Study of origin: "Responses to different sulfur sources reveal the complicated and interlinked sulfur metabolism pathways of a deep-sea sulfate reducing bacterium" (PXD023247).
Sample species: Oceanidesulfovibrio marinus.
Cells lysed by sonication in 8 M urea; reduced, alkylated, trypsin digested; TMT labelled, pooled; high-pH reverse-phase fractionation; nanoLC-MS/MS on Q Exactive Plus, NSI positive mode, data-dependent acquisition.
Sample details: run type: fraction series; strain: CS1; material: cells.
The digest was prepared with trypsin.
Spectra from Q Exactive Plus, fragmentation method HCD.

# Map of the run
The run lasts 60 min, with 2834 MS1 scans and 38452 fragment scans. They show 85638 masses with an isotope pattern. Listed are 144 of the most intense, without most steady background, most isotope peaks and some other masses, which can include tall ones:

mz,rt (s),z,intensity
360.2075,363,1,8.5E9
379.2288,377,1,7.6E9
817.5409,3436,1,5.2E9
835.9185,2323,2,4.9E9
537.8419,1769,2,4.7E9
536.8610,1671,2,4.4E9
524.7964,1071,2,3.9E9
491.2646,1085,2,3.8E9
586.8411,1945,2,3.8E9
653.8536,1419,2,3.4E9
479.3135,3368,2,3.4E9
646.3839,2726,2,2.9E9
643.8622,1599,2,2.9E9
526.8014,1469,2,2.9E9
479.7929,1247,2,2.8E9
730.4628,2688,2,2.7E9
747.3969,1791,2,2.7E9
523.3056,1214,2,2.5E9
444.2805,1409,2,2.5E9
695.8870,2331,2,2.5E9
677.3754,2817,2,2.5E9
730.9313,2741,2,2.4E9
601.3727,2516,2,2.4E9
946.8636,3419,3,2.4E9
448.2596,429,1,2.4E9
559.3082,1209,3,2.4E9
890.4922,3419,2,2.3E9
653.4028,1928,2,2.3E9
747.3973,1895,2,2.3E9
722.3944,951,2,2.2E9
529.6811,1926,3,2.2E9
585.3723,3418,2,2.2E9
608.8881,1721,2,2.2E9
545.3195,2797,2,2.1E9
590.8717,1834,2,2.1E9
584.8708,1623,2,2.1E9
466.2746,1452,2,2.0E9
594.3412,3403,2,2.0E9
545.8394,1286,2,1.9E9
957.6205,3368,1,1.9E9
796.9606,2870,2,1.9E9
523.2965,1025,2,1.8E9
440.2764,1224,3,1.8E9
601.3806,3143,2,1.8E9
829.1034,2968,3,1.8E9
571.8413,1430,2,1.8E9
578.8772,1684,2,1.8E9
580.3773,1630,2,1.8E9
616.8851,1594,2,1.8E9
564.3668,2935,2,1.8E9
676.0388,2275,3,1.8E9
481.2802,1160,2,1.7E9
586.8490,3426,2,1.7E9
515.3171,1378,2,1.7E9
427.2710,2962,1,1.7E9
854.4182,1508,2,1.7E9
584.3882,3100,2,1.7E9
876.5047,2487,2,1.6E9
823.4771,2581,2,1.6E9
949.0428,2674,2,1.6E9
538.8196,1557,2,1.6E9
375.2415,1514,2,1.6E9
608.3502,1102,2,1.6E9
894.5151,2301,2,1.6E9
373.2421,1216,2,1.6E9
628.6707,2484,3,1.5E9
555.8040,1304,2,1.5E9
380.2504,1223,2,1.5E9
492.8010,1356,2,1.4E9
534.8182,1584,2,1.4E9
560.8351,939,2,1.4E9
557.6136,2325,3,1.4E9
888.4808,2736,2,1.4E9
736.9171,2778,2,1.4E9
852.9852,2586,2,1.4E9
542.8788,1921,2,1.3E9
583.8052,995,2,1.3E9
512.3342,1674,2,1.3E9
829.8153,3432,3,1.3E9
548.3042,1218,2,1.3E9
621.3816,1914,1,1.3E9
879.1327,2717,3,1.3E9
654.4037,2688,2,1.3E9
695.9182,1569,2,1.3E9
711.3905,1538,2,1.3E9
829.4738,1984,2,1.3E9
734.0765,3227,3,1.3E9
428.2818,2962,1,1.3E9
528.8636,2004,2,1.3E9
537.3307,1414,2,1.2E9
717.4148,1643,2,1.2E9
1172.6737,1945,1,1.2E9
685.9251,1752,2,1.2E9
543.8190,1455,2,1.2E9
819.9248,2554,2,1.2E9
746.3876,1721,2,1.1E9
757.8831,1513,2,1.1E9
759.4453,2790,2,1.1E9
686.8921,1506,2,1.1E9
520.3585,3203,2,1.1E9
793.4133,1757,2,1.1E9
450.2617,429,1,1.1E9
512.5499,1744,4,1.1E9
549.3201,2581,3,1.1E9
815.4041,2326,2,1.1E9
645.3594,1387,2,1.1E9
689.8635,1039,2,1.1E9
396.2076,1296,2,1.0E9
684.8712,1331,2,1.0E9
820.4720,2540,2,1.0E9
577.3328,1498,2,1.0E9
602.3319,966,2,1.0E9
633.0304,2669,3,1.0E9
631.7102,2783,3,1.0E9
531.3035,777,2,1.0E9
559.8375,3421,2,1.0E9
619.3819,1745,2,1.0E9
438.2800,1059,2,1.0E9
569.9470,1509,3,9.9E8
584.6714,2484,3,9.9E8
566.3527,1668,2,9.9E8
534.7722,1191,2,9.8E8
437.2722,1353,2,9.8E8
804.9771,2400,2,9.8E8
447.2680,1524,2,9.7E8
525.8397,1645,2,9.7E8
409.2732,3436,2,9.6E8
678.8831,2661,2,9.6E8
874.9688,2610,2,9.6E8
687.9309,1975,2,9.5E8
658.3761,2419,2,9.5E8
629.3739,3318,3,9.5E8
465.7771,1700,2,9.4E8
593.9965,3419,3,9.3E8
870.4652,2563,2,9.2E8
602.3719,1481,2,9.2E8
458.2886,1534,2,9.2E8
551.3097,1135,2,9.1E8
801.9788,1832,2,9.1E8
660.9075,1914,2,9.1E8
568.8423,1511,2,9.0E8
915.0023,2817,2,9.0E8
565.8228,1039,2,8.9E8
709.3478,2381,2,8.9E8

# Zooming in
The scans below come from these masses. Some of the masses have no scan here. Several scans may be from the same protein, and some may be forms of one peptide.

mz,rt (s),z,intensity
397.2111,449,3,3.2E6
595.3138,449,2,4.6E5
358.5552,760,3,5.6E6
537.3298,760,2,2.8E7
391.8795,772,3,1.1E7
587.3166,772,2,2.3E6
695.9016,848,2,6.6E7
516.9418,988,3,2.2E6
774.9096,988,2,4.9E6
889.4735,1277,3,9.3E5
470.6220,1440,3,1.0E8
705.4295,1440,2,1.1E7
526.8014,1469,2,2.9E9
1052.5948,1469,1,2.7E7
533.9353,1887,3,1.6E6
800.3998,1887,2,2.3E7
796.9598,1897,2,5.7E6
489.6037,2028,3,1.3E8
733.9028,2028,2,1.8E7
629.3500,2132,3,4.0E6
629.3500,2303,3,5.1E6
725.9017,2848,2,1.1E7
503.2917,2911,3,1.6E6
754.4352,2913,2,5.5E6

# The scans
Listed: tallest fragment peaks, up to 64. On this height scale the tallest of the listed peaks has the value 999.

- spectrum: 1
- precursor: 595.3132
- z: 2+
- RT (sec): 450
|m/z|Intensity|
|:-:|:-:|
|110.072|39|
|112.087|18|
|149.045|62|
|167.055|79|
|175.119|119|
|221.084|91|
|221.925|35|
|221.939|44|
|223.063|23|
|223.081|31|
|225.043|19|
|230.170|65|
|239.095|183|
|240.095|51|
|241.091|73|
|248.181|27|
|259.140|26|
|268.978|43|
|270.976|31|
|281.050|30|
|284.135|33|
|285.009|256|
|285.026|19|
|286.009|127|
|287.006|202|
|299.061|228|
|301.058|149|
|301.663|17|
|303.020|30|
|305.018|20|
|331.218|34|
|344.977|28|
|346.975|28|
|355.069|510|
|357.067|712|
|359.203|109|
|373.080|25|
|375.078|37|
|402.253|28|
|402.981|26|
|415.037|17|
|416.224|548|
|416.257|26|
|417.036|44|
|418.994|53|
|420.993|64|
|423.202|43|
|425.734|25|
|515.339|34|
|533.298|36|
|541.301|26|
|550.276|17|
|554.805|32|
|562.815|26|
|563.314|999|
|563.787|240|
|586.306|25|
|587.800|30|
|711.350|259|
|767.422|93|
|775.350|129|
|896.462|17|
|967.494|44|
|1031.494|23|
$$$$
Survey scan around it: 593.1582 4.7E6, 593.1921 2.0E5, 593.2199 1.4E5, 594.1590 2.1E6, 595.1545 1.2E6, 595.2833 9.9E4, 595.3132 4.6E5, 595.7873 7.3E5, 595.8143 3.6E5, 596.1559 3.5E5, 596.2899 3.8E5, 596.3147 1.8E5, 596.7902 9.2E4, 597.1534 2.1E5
Assigned peaks: 110.072 -> imm. H | 112.087 -> imm. R-NH3 | 175.119 -> y1 | 230.170 -> cleaved tag | 259.140 -> y2-NH3 | 331.218 -> b1 | 359.203 -> y3-CH4SO | 402.253 -> b2 | 423.202 -> y3 | 515.339 -> b3 | 563.314 -> precursor-CH4SO 2+ | 586.306 -> precursor-H2O 2+ | 767.422 -> b5
Ranked matches:
  [+229.1629]-TALHDM[+15.9949]TR 90%
Protein: Trehalose-binding protein (DQK91_15085, A0A6P1ZE86)

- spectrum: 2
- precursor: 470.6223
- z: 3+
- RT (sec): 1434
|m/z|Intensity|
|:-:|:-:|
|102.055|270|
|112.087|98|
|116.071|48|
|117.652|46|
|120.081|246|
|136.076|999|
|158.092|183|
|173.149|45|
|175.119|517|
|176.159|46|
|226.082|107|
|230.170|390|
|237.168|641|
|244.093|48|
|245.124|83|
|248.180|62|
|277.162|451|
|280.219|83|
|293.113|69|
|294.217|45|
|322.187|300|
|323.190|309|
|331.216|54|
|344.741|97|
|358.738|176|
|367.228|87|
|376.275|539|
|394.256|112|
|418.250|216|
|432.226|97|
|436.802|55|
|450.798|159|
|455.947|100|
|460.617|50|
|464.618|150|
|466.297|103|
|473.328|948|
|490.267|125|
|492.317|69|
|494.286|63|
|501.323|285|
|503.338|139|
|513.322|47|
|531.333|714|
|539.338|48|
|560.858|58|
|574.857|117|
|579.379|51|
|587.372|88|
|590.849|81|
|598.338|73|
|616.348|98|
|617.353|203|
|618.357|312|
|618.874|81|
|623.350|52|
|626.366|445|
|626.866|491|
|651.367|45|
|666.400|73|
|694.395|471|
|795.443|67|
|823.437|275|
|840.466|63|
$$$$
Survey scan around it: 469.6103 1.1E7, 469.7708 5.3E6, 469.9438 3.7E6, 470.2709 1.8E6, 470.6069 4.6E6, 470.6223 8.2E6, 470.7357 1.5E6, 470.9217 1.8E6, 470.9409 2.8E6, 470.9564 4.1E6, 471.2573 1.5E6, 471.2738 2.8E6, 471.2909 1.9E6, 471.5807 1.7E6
Assigned peaks: 102.055 -> imm. E | 112.087 -> imm. R-NH3 | 120.081 -> imm. F | 158.092 -> y1-NH3 | 175.119 -> y1 | 230.170 -> cleaved tag | 245.124 -> y2-NH3 | 294.217 -> b1 2+ | 358.738 -> b2 2+ | 394.256 -> b3 2+ | 450.798 -> b4 2+ | 464.618 -> precursor-H2O 3+ | 492.317 -> b5-H2O 2+ | 501.323 -> b5 2+ | 574.857 -> b6 2+ | 623.350 -> y5 | 823.437 -> y7
Ranked matches:
  [+229.1629]-K[+229.1629]EALTFSR 99%
Protein: Small ribosomal subunit protein uS2 (rpsB, A0A6P1ZKW0)

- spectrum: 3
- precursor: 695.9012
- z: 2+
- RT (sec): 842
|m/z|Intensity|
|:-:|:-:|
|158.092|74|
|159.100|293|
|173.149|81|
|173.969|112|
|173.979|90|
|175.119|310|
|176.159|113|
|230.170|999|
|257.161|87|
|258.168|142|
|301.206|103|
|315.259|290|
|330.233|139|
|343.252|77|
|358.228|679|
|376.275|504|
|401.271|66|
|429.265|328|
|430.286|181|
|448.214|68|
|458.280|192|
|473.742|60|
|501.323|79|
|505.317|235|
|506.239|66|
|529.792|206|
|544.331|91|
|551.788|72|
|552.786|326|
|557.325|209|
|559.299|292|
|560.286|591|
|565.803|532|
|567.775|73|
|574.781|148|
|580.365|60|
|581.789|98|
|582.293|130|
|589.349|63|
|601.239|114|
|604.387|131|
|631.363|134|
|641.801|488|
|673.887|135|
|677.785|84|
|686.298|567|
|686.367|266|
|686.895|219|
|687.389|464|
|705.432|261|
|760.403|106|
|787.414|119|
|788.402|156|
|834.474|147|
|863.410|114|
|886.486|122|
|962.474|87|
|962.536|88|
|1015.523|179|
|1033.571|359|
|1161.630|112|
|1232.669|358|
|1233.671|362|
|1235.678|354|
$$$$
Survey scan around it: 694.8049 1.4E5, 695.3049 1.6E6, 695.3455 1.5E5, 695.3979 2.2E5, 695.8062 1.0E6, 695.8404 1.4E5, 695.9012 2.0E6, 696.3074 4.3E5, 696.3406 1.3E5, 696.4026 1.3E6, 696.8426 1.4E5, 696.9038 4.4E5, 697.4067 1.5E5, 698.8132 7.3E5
Assigned peaks: 230.170 -> cleaved tag | 330.233 -> a1 | 358.228 -> b1 | 376.275 -> y1 | 401.271 -> a2 | 429.265 -> b2 | 505.317 -> y2 | 557.325 -> b3 | 604.387 -> y3 | 686.367 -> b4 | 686.895 -> precursor-H2O 2+ | 687.389 -> precursor-NH3 2+ | 705.432 -> y4 | 787.414 -> b5 | 834.474 -> y5 | 886.486 -> b6 | 962.536 -> y6 | 1015.523 -> b7 | 1033.571 -> y7
Ranked matches:
  [+229.1629]-QAQETVEK[+229.1629] 99%
Protein: Small ribosomal subunit protein uS2 (rpsB, A0A6P1ZKW0)

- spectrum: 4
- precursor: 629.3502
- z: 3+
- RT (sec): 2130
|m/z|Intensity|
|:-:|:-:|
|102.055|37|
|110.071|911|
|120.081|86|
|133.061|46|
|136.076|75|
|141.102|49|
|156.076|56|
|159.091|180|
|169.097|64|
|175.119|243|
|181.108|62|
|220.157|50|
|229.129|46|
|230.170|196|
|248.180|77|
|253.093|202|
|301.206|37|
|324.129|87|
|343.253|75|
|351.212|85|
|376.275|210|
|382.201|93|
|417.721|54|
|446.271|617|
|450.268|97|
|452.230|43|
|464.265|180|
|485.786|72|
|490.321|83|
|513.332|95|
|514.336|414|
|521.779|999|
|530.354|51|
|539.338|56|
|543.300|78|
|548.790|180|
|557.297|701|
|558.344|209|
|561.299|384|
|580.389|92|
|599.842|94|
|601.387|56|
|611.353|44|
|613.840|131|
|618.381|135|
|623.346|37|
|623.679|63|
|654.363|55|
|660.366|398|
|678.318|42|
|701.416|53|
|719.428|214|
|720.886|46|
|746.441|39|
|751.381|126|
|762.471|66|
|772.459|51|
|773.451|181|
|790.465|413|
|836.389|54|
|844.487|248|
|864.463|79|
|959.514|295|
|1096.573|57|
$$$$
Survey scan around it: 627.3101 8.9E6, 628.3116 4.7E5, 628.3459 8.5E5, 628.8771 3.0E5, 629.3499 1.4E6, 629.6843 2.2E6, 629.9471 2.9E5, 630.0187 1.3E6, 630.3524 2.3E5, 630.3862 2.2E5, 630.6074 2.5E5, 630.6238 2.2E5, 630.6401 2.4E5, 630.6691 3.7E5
Assigned peaks: 110.071 -> imm. H | 120.081 -> imm. F | 175.119 -> y1 | 229.129 -> y2-NH3 | 230.170 -> cleaved tag | 253.093 -> internal HD | 324.129 -> internal AHD | 343.253 -> b1 | 446.271 -> y4 | 464.265 -> b6 2+ | 490.321 -> b2 | 521.779 -> b7 2+ | 548.790 -> y10 2+ | 557.297 -> b8 2+ | 561.299 -> y5 | 613.840 -> b9 2+ | 618.381 -> b3 | 623.346 -> precursor-H2O 3+ | 623.679 -> precursor-NH3 3+ | 654.363 -> b10-H2O 2+ | 660.366 -> y6 | 701.416 -> b4-H2O | 719.428 -> b4 | 720.886 -> b11 2+ | 762.471 -> a5 | 772.459 -> b5-H2O | 773.451 -> y7 | 790.465 -> b5 | 844.487 -> y8 | 959.514 -> y9 | 1096.573 -> y10
Ranked matches:
  [+229.1629]-LFQTAHDAIVDTVAR 99%
Protein: Small ribosomal subunit protein uS2 (rpsB, A0A6P1ZKW0)

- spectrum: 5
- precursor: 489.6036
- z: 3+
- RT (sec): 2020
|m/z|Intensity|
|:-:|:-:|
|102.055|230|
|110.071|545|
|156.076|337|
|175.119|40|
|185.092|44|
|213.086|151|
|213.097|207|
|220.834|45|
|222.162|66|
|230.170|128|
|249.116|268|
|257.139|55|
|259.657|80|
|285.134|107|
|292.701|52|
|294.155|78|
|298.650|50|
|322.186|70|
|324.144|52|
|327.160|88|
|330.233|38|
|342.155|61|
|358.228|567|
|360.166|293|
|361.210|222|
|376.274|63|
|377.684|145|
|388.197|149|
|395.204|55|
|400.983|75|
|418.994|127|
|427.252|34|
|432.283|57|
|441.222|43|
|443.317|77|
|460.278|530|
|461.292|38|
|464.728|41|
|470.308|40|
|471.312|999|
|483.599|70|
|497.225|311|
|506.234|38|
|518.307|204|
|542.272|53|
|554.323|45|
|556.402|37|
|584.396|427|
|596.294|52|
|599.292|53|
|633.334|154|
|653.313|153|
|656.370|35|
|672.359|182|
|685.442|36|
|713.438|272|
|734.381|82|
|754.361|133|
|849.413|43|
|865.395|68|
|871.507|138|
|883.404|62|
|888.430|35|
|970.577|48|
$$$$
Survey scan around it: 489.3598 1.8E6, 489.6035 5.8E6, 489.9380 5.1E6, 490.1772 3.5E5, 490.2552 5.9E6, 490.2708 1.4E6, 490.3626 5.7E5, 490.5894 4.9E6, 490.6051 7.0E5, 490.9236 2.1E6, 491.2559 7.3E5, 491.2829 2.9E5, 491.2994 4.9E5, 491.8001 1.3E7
Assigned peaks: 102.055 -> imm. E | 110.071 -> imm. H | 156.076 -> y1 | 213.097 -> y2 | 230.170 -> cleaved tag | 249.116 -> y4 2+ | 257.139 -> internal HF-CO | 285.134 -> internal HF | 294.155 -> internal GVH | 298.650 -> y5 2+ | 327.160 -> y6 2+ | 330.233 -> a1 | 342.155 -> y3-H2O | 358.228 -> b1 | 360.166 -> y3 | 377.684 -> y7 2+ | 395.204 -> internal TGVH | 441.222 -> internal GVHF | 443.317 -> a2 | 471.312 -> b2 | 483.599 -> precursor-H2O 3+ | 497.225 -> y4 | 554.323 -> b8 2+ | 556.402 -> a3 | 584.396 -> b3 | 596.294 -> y5 | 653.313 -> y6 | 656.370 -> b10 2+ | 685.442 -> a4 | 713.438 -> b4 | 754.361 -> y7 | 865.395 -> y8-H2O | 871.507 -> b6 | 883.404 -> y8 | 970.577 -> b7
Ranked matches:
  [+229.1629]-QLLETGVHFGH 99%
Protein: Small ribosomal subunit protein uS2 (rpsB, A0A6P1ZKW0)

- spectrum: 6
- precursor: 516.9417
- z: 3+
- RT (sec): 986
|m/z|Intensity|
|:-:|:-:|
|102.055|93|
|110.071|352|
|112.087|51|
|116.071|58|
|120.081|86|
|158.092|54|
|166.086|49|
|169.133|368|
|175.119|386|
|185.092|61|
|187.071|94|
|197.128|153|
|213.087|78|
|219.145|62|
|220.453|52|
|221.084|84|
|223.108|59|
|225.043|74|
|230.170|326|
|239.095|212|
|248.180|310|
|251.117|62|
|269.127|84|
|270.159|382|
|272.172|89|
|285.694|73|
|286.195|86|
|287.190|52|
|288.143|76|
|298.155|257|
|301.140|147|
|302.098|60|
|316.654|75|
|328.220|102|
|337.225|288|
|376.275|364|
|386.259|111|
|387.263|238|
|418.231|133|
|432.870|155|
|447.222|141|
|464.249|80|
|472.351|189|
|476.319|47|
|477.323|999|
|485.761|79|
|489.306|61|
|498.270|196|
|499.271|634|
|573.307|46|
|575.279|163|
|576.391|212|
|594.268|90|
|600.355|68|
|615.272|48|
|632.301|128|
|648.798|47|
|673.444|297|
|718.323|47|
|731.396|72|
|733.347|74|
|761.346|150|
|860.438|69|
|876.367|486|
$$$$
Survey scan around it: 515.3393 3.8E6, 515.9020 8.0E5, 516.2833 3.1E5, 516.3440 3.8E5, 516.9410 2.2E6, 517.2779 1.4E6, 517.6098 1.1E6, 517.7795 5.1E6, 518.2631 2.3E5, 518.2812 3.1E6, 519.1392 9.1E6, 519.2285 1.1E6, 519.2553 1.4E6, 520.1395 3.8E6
Assigned peaks: 102.055 -> imm. E | 230.170 -> cleaved tag | 287.190 -> b1 | 302.098 -> internal GED | 328.220 -> y4-H2O 2+ | 337.225 -> y4 2+ | 376.275 -> y1 | 447.222 -> b2 | 477.323 -> y2 | 575.279 -> b3 | 576.391 -> y3 | 615.272 -> b4-NH3 | 632.301 -> b4 | 673.444 -> y4 | 733.347 -> a5 | 761.346 -> b5 | 876.367 -> b6
Ranked matches:
  [+229.1629]-GC[+57.0215]QGEDPVTK[+229.1629] 99%
Protein: Trehalose-binding protein (DQK91_15085, A0A6P1ZE86)

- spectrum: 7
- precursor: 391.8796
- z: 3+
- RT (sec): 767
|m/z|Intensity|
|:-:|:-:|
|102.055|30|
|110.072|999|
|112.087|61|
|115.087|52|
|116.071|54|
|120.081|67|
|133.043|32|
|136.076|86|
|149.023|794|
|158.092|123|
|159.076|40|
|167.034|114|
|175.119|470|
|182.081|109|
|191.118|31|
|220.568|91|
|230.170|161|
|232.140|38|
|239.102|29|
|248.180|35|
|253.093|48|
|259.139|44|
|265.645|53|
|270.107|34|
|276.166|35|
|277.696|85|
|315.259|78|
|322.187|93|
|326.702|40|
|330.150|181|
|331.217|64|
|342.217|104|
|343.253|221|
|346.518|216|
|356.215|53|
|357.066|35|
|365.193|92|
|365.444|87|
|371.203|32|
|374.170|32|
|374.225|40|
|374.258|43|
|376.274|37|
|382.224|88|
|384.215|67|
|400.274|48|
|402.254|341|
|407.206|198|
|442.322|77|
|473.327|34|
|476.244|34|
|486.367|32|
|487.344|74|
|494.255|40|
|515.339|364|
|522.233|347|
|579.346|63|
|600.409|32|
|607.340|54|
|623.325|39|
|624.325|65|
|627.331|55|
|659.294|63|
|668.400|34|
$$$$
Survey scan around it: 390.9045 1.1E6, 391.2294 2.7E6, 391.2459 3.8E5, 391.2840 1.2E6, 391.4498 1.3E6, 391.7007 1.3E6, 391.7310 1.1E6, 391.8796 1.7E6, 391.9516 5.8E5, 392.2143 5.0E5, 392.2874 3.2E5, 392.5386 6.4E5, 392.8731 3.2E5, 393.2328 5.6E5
Relative to scan 1, the neutral mass is about 15.99 Da lighter. Recurring here: scan 1's b1, b2, b3 and y1. Shifted by that mass: scan 1's y3 to 407.206.
Assigned peaks: 110.072 -> imm. H | 112.087 -> imm. R-NH3 | 158.092 -> y1-NH3 | 175.119 -> y1 | 230.170 -> cleaved tag | 253.093 -> internal HD | 259.139 -> y2-NH3 | 276.166 -> y2 | 322.187 -> internal ALH | 326.702 -> b4 2+ | 330.150 -> y5 2+ | 331.217 -> b1 | 374.258 -> a2 | 384.215 -> b5 2+ | 402.254 -> b2 | 407.206 -> y3 | 487.344 -> a3 | 515.339 -> b3 | 522.233 -> y4 | 659.294 -> y5
Ranked matches:
  [+229.1629]-TALHDMTR 99%
Protein: Trehalose-binding protein (DQK91_15085, A0A6P1ZE86)

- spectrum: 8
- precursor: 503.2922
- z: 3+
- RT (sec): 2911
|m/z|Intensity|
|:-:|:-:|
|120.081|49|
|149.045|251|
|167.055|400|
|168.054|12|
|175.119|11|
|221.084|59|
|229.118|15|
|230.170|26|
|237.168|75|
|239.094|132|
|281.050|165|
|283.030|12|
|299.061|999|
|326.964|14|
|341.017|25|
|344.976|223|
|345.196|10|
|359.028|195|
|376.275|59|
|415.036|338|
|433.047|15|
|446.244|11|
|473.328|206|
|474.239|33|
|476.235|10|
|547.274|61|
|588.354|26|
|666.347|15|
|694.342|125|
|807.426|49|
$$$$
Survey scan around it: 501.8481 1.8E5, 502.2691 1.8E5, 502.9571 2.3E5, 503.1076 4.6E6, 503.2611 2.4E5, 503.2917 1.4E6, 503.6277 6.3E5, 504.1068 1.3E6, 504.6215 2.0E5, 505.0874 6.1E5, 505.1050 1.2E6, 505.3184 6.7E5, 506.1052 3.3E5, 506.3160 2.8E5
Assigned peaks: 120.081 -> imm. F | 230.170 -> cleaved tag | 237.168 -> y2 2+ | 345.196 -> b1 | 376.275 -> y1 | 473.328 -> y2 | 476.235 -> b2 | 547.274 -> b3 | 588.354 -> y3 | 666.347 -> a4 | 694.342 -> b4 | 807.426 -> b5
Ranked matches:
  [+229.1629]-DMAFIIDPK[+229.1629] 99%
Protein: Small ribosomal subunit protein uS2 (rpsB, A0A6P1ZKW0)

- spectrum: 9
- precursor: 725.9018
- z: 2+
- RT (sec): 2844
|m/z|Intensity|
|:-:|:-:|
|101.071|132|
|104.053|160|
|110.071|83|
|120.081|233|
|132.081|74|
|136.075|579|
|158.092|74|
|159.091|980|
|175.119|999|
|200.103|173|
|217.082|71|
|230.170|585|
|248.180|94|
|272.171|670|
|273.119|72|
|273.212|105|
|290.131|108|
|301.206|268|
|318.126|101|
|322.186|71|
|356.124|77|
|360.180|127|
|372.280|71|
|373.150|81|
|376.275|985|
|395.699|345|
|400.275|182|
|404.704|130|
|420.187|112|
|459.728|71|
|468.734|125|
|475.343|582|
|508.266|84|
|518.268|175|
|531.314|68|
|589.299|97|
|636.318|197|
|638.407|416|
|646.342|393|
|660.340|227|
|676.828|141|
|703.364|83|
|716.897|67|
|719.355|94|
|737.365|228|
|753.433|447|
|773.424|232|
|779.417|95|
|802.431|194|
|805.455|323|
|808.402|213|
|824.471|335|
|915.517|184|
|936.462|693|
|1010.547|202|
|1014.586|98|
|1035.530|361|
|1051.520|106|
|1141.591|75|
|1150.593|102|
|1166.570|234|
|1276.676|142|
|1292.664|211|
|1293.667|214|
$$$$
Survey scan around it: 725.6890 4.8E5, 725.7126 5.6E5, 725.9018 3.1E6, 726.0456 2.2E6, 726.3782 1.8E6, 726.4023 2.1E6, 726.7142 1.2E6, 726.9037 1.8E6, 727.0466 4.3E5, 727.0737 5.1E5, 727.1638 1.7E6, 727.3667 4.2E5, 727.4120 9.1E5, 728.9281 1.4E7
Assigned peaks: 104.053 -> imm. M | 120.081 -> imm. F | 158.092 -> y1-NH3 | 175.119 -> y1 | 230.170 -> cleaved tag | 273.119 -> y2-NH3 | 273.212 -> a1 | 301.206 -> b1 | 372.280 -> a2 | 400.275 -> b2 | 420.187 -> y3-NH3 | 518.268 -> y4-H2O | 531.314 -> b3 | 646.342 -> b4 | 703.364 -> b5 | 716.897 -> precursor-H2O 2+ | 802.431 -> b6 | 805.455 -> y7 | 915.517 -> b7 | 1014.586 -> b8 | 1051.520 -> y9 | 1150.593 -> y10 | 1276.676 -> b10
Ranked matches:
  [+229.1629]-AVMDGVLVFDR 99%
Protein: Trehalose-binding protein (DQK91_15085, A0A6P1ZE86)
Apparently also in the isolation window: [+229.1629]-NYETAQVMWADYVK[+229.1629], charge 3, m/z 726.04; its peaks: 376.275 -> y1 | 475.343 -> y2 | 636.318 -> b3 | 638.407 -> y3 | 737.365 -> b4 | 753.433 -> y4 | 808.402 -> b5 | 824.471 -> y5 | 936.462 -> b6 | 1010.547 -> y6 | 1035.530 -> b7 | 1141.591 -> y7 | 1166.570 -> b8

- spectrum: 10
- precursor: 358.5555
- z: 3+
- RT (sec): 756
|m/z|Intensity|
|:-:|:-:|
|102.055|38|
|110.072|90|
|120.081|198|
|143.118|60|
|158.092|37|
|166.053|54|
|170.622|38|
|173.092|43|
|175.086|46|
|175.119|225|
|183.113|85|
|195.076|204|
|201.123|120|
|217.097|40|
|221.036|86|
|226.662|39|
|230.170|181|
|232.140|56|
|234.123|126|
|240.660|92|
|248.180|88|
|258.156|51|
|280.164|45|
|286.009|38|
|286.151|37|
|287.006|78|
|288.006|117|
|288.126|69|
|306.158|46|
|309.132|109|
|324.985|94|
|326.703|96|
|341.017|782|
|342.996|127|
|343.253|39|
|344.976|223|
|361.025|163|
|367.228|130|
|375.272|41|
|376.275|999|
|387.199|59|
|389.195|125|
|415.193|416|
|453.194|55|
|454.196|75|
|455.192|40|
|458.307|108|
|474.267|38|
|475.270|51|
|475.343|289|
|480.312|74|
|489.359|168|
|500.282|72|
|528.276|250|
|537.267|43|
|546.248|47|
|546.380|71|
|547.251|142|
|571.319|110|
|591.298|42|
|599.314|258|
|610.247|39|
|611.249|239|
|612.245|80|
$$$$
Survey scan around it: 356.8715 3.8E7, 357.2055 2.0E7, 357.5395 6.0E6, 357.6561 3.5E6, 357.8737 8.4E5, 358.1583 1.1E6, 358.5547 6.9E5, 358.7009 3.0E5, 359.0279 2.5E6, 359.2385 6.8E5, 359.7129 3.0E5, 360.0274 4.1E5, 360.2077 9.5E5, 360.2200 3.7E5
Assigned peaks: 102.055 -> imm. E | 230.170 -> cleaved tag | 258.156 -> a2 | 286.151 -> b2 | 376.275 -> y1 | 387.199 -> a3 | 415.193 -> b3 | 475.343 -> y2 | 500.282 -> a4 | 528.276 -> b4 | 546.380 -> y3 | 571.319 -> a5 | 599.314 -> b5
Ranked matches:
  REEIAVK[+229.1629] 95%
Protein: Small ribosomal subunit protein uS2 (rpsB, A0A6P1ZKW0)

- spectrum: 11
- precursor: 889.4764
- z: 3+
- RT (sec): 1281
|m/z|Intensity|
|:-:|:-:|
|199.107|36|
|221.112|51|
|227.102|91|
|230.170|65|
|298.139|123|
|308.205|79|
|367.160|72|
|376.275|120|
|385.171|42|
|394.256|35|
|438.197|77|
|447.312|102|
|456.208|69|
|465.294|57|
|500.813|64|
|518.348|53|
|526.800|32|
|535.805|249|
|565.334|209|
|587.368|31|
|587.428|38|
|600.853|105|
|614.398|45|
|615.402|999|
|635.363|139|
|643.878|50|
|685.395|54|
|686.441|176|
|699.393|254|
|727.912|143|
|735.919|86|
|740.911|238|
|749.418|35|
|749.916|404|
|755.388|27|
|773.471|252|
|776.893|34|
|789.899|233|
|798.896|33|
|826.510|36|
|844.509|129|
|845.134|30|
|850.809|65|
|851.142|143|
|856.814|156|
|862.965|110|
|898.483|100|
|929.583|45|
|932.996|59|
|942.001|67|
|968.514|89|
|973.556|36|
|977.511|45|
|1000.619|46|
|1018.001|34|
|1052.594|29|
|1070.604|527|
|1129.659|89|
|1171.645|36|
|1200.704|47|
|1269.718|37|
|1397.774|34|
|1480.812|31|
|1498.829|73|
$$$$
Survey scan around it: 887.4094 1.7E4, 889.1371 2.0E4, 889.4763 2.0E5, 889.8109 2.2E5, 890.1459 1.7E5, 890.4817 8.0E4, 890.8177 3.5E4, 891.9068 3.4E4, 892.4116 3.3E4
Assigned peaks: 199.107 -> internal TP | 227.102 -> internal PE | 230.170 -> cleaved tag | 298.139 -> internal PEA | 308.205 -> y4 2+ | 376.275 -> y1 | 385.171 -> internal PEAS | 394.256 -> b3 2+ | 447.312 -> y2 | 456.208 -> internal QTPE | 465.294 -> b5 2+ | 500.813 -> b6 2+ | 518.348 -> y3 | 526.800 -> y9-H2O 2+ | 535.805 -> y9 2+ | 565.334 -> b7 2+ | 587.428 -> b1 | 600.853 -> b8 2+ | 615.402 -> y4 | 635.363 -> b9-H3PO4 2+ | 686.441 -> y5 | 699.393 -> b10-H3PO4 2+ | 749.916 -> b11-H3PO4 2+ | 773.471 -> y6 | 789.899 -> b11-H2O 2+ | 844.509 -> y7 | 856.814 -> precursor-H3PO4 3+ | 862.965 -> b13-H3PO4 2+ | 898.483 -> b14-H3PO4 2+ | 929.583 -> b5 | 942.001 -> b15-H3PO4 2+ | 973.556 -> y8 | 977.511 -> b16-H3PO4 2+ | 1000.619 -> b6 | 1018.001 -> b16-NH3 2+ | 1052.594 -> y9-H2O | 1070.604 -> y9 | 1129.659 -> b7 | 1171.645 -> y10 | 1200.704 -> b8 | 1269.718 -> b9-H3PO4 | 1397.774 -> b10-H3PO4 | 1498.829 -> b11-H3PO4
Ranked matches:
  [+229.1629]-K[+229.1629]AEAAAEAS[+79.9663]QTPEASAPAAK[+229.1629] 99%
Protein: Small ribosomal subunit protein uS2 (rpsB, A0A6P1ZKW0)

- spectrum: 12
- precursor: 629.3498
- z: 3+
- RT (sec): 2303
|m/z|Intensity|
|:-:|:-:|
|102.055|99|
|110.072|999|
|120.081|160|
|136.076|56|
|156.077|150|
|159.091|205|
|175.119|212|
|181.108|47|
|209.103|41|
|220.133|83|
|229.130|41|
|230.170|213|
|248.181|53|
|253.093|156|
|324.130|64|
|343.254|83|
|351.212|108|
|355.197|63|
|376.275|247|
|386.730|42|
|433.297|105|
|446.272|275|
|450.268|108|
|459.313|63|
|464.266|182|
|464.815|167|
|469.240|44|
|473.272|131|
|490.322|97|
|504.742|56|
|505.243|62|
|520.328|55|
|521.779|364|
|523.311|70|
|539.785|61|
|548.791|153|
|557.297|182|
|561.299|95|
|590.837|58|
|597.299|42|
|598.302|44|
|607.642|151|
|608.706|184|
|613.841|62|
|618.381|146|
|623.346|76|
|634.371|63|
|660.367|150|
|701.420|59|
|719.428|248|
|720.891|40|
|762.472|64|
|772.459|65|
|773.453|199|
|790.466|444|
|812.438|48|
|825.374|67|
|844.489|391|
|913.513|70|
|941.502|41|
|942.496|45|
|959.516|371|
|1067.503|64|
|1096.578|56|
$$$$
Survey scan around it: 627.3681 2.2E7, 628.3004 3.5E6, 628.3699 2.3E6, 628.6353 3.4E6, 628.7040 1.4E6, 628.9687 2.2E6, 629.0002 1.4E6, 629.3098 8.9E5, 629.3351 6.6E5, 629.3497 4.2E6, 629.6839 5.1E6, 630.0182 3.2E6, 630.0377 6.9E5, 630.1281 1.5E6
Same precursor as scan 4, but 3 min later. Recurring here: that scan's y4, y5, y6, y7, y8, y9, y10 and y10 2+.
Assigned peaks: 110.072 -> imm. H | 120.081 -> imm. F | 175.119 -> y1 | 181.108 -> internal AH-CO | 209.103 -> internal AH | 229.130 -> y2-NH3 | 230.170 -> cleaved tag | 253.093 -> internal HD | 324.130 -> internal AHD | 343.254 -> b1 | 446.272 -> y4 | 464.266 -> b6 2+ | 490.322 -> b2 | 521.779 -> b7 2+ | 539.785 -> y10-H2O 2+ | 548.791 -> y10 2+ | 557.297 -> b8 2+ | 561.299 -> y5 | 613.841 -> b9 2+ | 618.381 -> b3 | 623.346 -> precursor-H2O 3+ | 660.367 -> y6 | 701.420 -> b4-H2O | 719.428 -> b4 | 720.891 -> b11 2+ | 762.472 -> a5 | 772.459 -> b5-H2O | 773.453 -> y7 | 790.466 -> b5 | 812.438 -> b13-NH3 2+ | 844.489 -> y8 | 941.502 -> y9-H2O | 942.496 -> y9-NH3 | 959.516 -> y9 | 1096.578 -> y10
Ranked matches:
  [+229.1629]-LFQTAHDAIVDTVAR 99%
Protein: Small ribosomal subunit protein uS2 (rpsB, A0A6P1ZKW0)

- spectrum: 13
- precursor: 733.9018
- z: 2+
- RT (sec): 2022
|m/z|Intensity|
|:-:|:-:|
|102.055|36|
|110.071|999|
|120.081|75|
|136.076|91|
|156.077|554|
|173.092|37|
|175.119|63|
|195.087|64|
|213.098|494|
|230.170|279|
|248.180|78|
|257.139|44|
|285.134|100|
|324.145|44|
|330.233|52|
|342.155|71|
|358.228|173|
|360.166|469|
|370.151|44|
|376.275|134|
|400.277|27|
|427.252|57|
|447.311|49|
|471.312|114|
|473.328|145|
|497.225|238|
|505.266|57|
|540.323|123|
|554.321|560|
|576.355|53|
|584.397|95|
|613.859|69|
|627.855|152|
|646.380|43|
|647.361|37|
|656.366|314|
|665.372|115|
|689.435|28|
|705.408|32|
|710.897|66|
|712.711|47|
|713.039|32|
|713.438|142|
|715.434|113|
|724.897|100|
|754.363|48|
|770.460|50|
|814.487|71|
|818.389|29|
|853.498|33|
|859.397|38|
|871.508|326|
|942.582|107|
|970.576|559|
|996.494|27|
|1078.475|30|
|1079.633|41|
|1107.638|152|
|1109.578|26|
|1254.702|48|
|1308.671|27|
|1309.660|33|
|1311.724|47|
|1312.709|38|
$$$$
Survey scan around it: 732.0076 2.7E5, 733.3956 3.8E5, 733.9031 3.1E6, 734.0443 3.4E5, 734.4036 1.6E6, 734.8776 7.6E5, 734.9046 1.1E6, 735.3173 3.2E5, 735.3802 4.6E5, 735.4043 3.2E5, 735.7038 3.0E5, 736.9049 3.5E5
Same neutral mass as scan 5, at another charge and at about the same time. Shared peaks include that scan's b7, b8 2+, b10 2+, y1, y2, y3, y4 and y7.
Assigned peaks: 102.055 -> imm. E | 110.071 -> imm. H | 120.081 -> imm. F | 156.077 -> y1 | 195.087 -> y2-H2O | 213.098 -> y2 | 230.170 -> cleaved tag | 257.139 -> internal HF-CO | 285.134 -> internal HF | 330.233 -> a1 | 342.155 -> y3-H2O | 358.228 -> b1 | 360.166 -> y3 | 471.312 -> b2 | 497.225 -> y4 | 554.321 -> b8 2+ | 584.397 -> b3 | 627.855 -> b9 2+ | 647.361 -> b10-H2O 2+ | 656.366 -> b10 2+ | 713.438 -> b4 | 724.897 -> precursor-H2O 2+ | 754.363 -> y7 | 814.487 -> b5 | 853.498 -> b6-H2O | 871.508 -> b6 | 942.582 -> a7 | 970.576 -> b7 | 996.494 -> y9 | 1079.633 -> a8 | 1107.638 -> b8 | 1109.578 -> y10 | 1254.702 -> b9 | 1311.724 -> b10
Ranked matches:
  [+229.1629]-QLLETGVHFGH 99%
Protein: Small ribosomal subunit protein uS2 (rpsB, A0A6P1ZKW0)

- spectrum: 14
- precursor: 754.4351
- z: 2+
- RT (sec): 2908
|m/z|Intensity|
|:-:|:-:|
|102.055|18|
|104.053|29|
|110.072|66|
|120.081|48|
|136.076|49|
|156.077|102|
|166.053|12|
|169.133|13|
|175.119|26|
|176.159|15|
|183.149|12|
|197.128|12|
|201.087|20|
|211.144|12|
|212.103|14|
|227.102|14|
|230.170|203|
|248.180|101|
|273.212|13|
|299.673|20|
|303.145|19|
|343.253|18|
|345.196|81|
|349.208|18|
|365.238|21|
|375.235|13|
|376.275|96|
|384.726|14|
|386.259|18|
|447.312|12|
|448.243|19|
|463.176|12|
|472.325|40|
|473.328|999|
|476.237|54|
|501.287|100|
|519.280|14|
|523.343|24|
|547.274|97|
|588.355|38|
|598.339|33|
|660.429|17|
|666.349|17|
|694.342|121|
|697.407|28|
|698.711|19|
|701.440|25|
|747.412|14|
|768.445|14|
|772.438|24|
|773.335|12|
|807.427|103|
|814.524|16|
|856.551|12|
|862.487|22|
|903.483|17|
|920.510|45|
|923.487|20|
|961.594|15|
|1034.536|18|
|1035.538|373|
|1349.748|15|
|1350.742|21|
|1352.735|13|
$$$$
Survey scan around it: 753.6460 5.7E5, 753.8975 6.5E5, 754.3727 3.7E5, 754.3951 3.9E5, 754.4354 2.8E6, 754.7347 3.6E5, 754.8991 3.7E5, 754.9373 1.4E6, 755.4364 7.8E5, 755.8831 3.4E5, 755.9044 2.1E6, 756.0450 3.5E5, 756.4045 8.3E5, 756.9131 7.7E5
The same neutral mass as scan 8, at another charge and at about the same time. Shared peaks include scan 8's b1, b2, b3, b4, b5, y1, y2 and y3.
Assigned peaks: 104.053 -> imm. M | 120.081 -> imm. F | 230.170 -> cleaved tag | 345.196 -> b1 | 376.275 -> y1 | 448.243 -> a2 | 473.328 -> y2 | 476.237 -> b2 | 519.280 -> a3 | 547.274 -> b3 | 588.355 -> y3 | 666.349 -> a4 | 694.342 -> b4 | 701.440 -> y4 | 807.427 -> b5 | 814.524 -> y5 | 920.510 -> b6 | 961.594 -> y6 | 1035.538 -> b7
Ranked matches:
  [+229.1629]-DMAFIIDPK[+229.1629] 99%
Protein: Small ribosomal subunit protein uS2 (rpsB, A0A6P1ZKW0)

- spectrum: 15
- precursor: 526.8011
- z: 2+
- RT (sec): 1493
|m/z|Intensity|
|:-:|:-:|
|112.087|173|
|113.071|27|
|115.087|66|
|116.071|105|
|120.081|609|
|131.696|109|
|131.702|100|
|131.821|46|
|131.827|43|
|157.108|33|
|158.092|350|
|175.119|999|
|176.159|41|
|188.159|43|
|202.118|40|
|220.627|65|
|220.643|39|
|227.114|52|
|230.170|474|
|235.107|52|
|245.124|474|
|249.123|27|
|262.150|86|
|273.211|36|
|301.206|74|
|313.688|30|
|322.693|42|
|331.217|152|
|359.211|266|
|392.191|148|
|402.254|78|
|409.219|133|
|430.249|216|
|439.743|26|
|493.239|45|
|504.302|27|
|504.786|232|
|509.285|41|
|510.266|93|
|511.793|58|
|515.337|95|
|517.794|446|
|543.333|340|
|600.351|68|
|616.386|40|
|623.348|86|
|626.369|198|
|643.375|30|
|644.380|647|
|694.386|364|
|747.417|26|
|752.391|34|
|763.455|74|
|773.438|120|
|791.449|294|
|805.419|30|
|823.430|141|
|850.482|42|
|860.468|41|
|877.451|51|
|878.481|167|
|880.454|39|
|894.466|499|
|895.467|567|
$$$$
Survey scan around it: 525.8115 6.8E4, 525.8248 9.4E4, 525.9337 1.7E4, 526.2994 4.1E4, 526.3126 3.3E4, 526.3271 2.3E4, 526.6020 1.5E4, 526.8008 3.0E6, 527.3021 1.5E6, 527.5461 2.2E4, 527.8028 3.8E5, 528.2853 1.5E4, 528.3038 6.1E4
Assigned peaks: 112.087 -> imm. R-NH3 | 120.081 -> imm. F | 157.108 -> y1-H2O | 158.092 -> y1-NH3 | 175.119 -> y1 | 230.170 -> cleaved tag | 235.107 -> internal FS | 245.124 -> y2-NH3 | 249.123 -> internal TF | 262.150 -> y2 | 331.217 -> a1 | 359.211 -> b1 | 392.191 -> y3-NH3 | 402.254 -> a2 | 409.219 -> y3 | 430.249 -> b2 | 493.239 -> y4-NH3 | 510.266 -> y4 | 515.337 -> a3 | 517.794 -> precursor-H2O 2+ | 543.333 -> b3 | 616.386 -> a4 | 623.348 -> y5 | 626.369 -> b4-H2O | 644.380 -> b4 | 694.386 -> y6 | 763.455 -> a5 | 773.438 -> b5-H2O | 791.449 -> b5 | 850.482 -> a6 | 860.468 -> b6-H2O | 878.481 -> b6
Ranked matches:
  [+229.1629]-EALTFSR 99%
Protein: Small ribosomal subunit protein uS2 (rpsB, A0A6P1ZKW0)

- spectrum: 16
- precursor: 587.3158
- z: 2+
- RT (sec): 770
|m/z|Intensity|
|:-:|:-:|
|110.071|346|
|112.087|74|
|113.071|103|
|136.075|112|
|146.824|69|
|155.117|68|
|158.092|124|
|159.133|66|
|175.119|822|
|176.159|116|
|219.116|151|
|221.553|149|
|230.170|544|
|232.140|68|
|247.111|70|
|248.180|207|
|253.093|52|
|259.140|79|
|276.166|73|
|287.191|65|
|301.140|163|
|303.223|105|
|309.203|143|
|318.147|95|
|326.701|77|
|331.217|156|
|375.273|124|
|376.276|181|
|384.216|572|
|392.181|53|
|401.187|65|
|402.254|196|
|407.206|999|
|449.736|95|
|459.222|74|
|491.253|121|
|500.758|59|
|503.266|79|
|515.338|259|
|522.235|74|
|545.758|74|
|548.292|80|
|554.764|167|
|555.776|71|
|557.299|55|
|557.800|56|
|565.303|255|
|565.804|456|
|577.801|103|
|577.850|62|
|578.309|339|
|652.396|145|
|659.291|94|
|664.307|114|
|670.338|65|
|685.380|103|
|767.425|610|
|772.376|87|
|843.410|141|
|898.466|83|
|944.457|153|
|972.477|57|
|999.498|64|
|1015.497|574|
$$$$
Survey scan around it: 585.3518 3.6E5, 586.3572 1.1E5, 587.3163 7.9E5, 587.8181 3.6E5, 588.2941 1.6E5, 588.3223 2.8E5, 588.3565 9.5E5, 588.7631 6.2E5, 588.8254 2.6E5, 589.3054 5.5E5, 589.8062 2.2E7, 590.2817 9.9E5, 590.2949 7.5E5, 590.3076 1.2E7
The same neutral mass as scan 7, at another charge and at about the same time. Recurring here: scan 7's b3, b4 2+, b5 2+, y1, y2, y3, y4 and y5.
Assigned peaks: 110.071 -> imm. H | 112.087 -> imm. R-NH3 | 158.092 -> y1-NH3 | 175.119 -> y1 | 230.170 -> cleaved tag | 253.093 -> internal HD | 259.140 -> y2-NH3 | 276.166 -> y2 | 303.223 -> a1 | 326.701 -> b4 2+ | 331.217 -> b1 | 384.216 -> b5 2+ | 402.254 -> b2 | 407.206 -> y3 | 449.736 -> b6 2+ | 491.253 -> b7-H2O 2+ | 515.338 -> b3 | 522.235 -> y4 | 578.309 -> precursor-H2O 2+ | 652.396 -> b4 | 659.291 -> y5 | 767.425 -> b5 | 772.376 -> y6 | 843.410 -> y7 | 898.466 -> b6
Ranked matches:
  [+229.1629]-TALHDMTR 99%
Protein: Trehalose-binding protein (DQK91_15085, A0A6P1ZE86)

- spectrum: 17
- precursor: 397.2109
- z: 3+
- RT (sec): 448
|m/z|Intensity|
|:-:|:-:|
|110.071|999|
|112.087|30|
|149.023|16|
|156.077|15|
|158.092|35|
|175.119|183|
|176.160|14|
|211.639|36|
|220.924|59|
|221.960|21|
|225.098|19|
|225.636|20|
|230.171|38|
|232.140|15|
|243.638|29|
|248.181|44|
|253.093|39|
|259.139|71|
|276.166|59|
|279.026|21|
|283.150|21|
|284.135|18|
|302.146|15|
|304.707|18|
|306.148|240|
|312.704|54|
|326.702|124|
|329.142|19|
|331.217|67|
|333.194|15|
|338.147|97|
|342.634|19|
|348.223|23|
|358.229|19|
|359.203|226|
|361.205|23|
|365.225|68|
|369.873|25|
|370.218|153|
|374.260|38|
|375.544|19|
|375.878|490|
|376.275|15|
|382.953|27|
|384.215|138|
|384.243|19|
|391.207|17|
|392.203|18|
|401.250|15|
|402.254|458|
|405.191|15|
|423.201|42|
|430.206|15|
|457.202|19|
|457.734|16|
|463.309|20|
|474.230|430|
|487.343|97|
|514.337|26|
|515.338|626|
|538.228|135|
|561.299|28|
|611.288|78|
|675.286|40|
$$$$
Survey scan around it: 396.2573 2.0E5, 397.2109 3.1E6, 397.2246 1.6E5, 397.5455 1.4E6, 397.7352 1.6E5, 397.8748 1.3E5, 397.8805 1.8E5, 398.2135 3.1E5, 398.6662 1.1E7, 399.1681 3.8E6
Same neutral mass as scan 1, in a different charge state and at about the same time. The peaks in common include scan 1's b1, b2, b3, y1 and y3.
Assigned peaks: 110.071 -> imm. H | 112.087 -> imm. R-NH3 | 158.092 -> y1-NH3 | 175.119 -> y1 | 225.098 -> internal HD-CO | 230.171 -> cleaved tag | 253.093 -> internal HD | 259.139 -> y2-NH3 | 276.166 -> y2 | 306.148 -> y5-CH4SO 2+ | 326.702 -> b4 2+ | 329.142 -> y5-H2O 2+ | 331.217 -> b1 | 338.147 -> y5 2+ | 359.203 -> y3-CH4SO | 374.260 -> a2 | 375.878 -> precursor-CH4SO 3+ | 384.215 -> b5 2+ | 384.243 -> b2-H2O | 391.207 -> precursor-H2O 3+ | 402.254 -> b2 | 405.191 -> y3-H2O | 423.201 -> y3 | 430.206 -> y7 2+ | 457.734 -> b6 2+ | 474.230 -> y4-CH4SO | 487.343 -> a3 | 515.338 -> b3 | 538.228 -> y4 | 611.288 -> y5-CH4SO | 675.286 -> y5
Ranked matches:
  [+229.1629]-TALHDM[+15.9949]TR 99%
Protein: Trehalose-binding protein (DQK91_15085, A0A6P1ZE86)

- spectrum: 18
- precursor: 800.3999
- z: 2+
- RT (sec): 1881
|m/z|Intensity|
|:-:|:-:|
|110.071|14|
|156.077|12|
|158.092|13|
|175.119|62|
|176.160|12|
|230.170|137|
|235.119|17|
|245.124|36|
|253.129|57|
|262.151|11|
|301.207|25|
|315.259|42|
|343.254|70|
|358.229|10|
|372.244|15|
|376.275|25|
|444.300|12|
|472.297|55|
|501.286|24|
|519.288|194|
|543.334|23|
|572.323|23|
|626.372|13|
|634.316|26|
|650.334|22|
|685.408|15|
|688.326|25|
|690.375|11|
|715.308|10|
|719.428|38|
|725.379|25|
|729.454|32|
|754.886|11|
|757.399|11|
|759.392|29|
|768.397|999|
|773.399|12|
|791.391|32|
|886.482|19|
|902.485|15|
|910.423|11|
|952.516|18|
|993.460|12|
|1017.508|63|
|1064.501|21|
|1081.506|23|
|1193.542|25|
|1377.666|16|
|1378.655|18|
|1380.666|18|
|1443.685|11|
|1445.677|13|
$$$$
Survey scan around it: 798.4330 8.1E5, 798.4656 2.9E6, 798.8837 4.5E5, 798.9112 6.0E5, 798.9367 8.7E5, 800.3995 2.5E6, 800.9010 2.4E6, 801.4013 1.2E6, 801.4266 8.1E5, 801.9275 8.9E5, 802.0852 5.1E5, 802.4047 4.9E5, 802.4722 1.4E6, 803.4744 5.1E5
Assigned peaks: 158.092 -> y1-NH3 | 175.119 -> y1 | 230.170 -> cleaved tag | 245.124 -> y2-NH3 | 262.151 -> y2 | 315.259 -> a1 | 343.254 -> b1 | 444.300 -> a2 | 472.297 -> b2 | 519.288 -> y5 | 543.334 -> b3 | 626.372 -> b4-CH4SO | 634.316 -> y6 | 690.375 -> b4 | 768.397 -> precursor-CH4SO 2+ | 791.391 -> precursor-H2O 2+ | 902.485 -> b6-CH4SO | 910.423 -> y8 | 993.460 -> y9-CH4SO | 1017.508 -> b7-CH4SO | 1064.501 -> y10-CH4SO | 1081.506 -> b7 | 1193.542 -> y11-CH4SO
Ranked matches:
  [+229.1629]-IEAM[+15.9949]FEDGSISR 99%
Protein: Small ribosomal subunit protein uS2 (rpsB, A0A6P1ZKW0)

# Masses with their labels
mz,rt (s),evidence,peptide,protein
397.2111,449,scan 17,[+229.1629]-TALHDM[+15.9949]TR,Trehalose-binding protein (A0A6P1ZE86)
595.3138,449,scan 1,[+229.1629]-TALHDM[+15.9949]TR,Trehalose-binding protein (A0A6P1ZE86)
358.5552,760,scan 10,REEIAVK[+229.1629],rpsB
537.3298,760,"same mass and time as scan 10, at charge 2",REEIAVK[+229.1629],rpsB
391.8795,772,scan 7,[+229.1629]-TALHDMTR,Trehalose-binding protein (A0A6P1ZE86)
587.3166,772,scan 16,[+229.1629]-TALHDMTR,Trehalose-binding protein (A0A6P1ZE86)
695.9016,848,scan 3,[+229.1629]-QAQETVEK[+229.1629],rpsB
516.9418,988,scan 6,[+229.1629]-GC[+57.0215]QGEDPVTK[+229.1629],Trehalose-binding protein (A0A6P1ZE86)
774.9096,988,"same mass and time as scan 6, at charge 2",[+229.1629]-GC[+57.0215]QGEDPVTK[+229.1629],Trehalose-binding protein (A0A6P1ZE86)
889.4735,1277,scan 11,[+229.1629]-K[+229.1629]AEAAAEAS[+79.9663]QTPEASAPAAK[+229.1629],rpsB
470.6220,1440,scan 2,[+229.1629]-K[+229.1629]EALTFSR,rpsB
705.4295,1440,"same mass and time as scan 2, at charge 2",[+229.1629]-K[+229.1629]EALTFSR,rpsB
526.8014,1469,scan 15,[+229.1629]-EALTFSR,rpsB
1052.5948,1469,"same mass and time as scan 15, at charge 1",[+229.1629]-EALTFSR,rpsB
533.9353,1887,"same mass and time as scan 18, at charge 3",[+229.1629]-IEAM[+15.9949]FEDGSISR,rpsB
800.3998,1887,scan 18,[+229.1629]-IEAM[+15.9949]FEDGSISR,rpsB
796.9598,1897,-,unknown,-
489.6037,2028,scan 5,[+229.1629]-QLLETGVHFGH,rpsB
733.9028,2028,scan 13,[+229.1629]-QLLETGVHFGH,rpsB
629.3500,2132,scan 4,[+229.1629]-LFQTAHDAIVDTVAR,rpsB
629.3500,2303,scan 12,[+229.1629]-LFQTAHDAIVDTVAR,rpsB
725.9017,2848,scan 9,[+229.1629]-AVMDGVLVFDR,Trehalose-binding protein (A0A6P1ZE86)
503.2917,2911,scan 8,[+229.1629]-DMAFIIDPK[+229.1629],rpsB
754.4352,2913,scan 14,[+229.1629]-DMAFIIDPK[+229.1629],rpsB

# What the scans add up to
- Scans 1, 6, 7, 9, 16 and 17: 3 peptides of Trehalose-binding protein (DQK91_15085, A0A6P1ZE86). These scans cover residues 179-188, 222-229 and 313-323 of its 557 residues.
- Scans 2, 3, 4, 5, 8, 10, 11, 12, 13, 14, 15 and 18: 9 peptides of Small ribosomal subunit protein uS2 (rpsB, A0A6P1ZKW0). These scans cover residues 8-18, 49-63, 75-82, 117-128, 132-139, 159-174 and 285-304 of its 313 residues.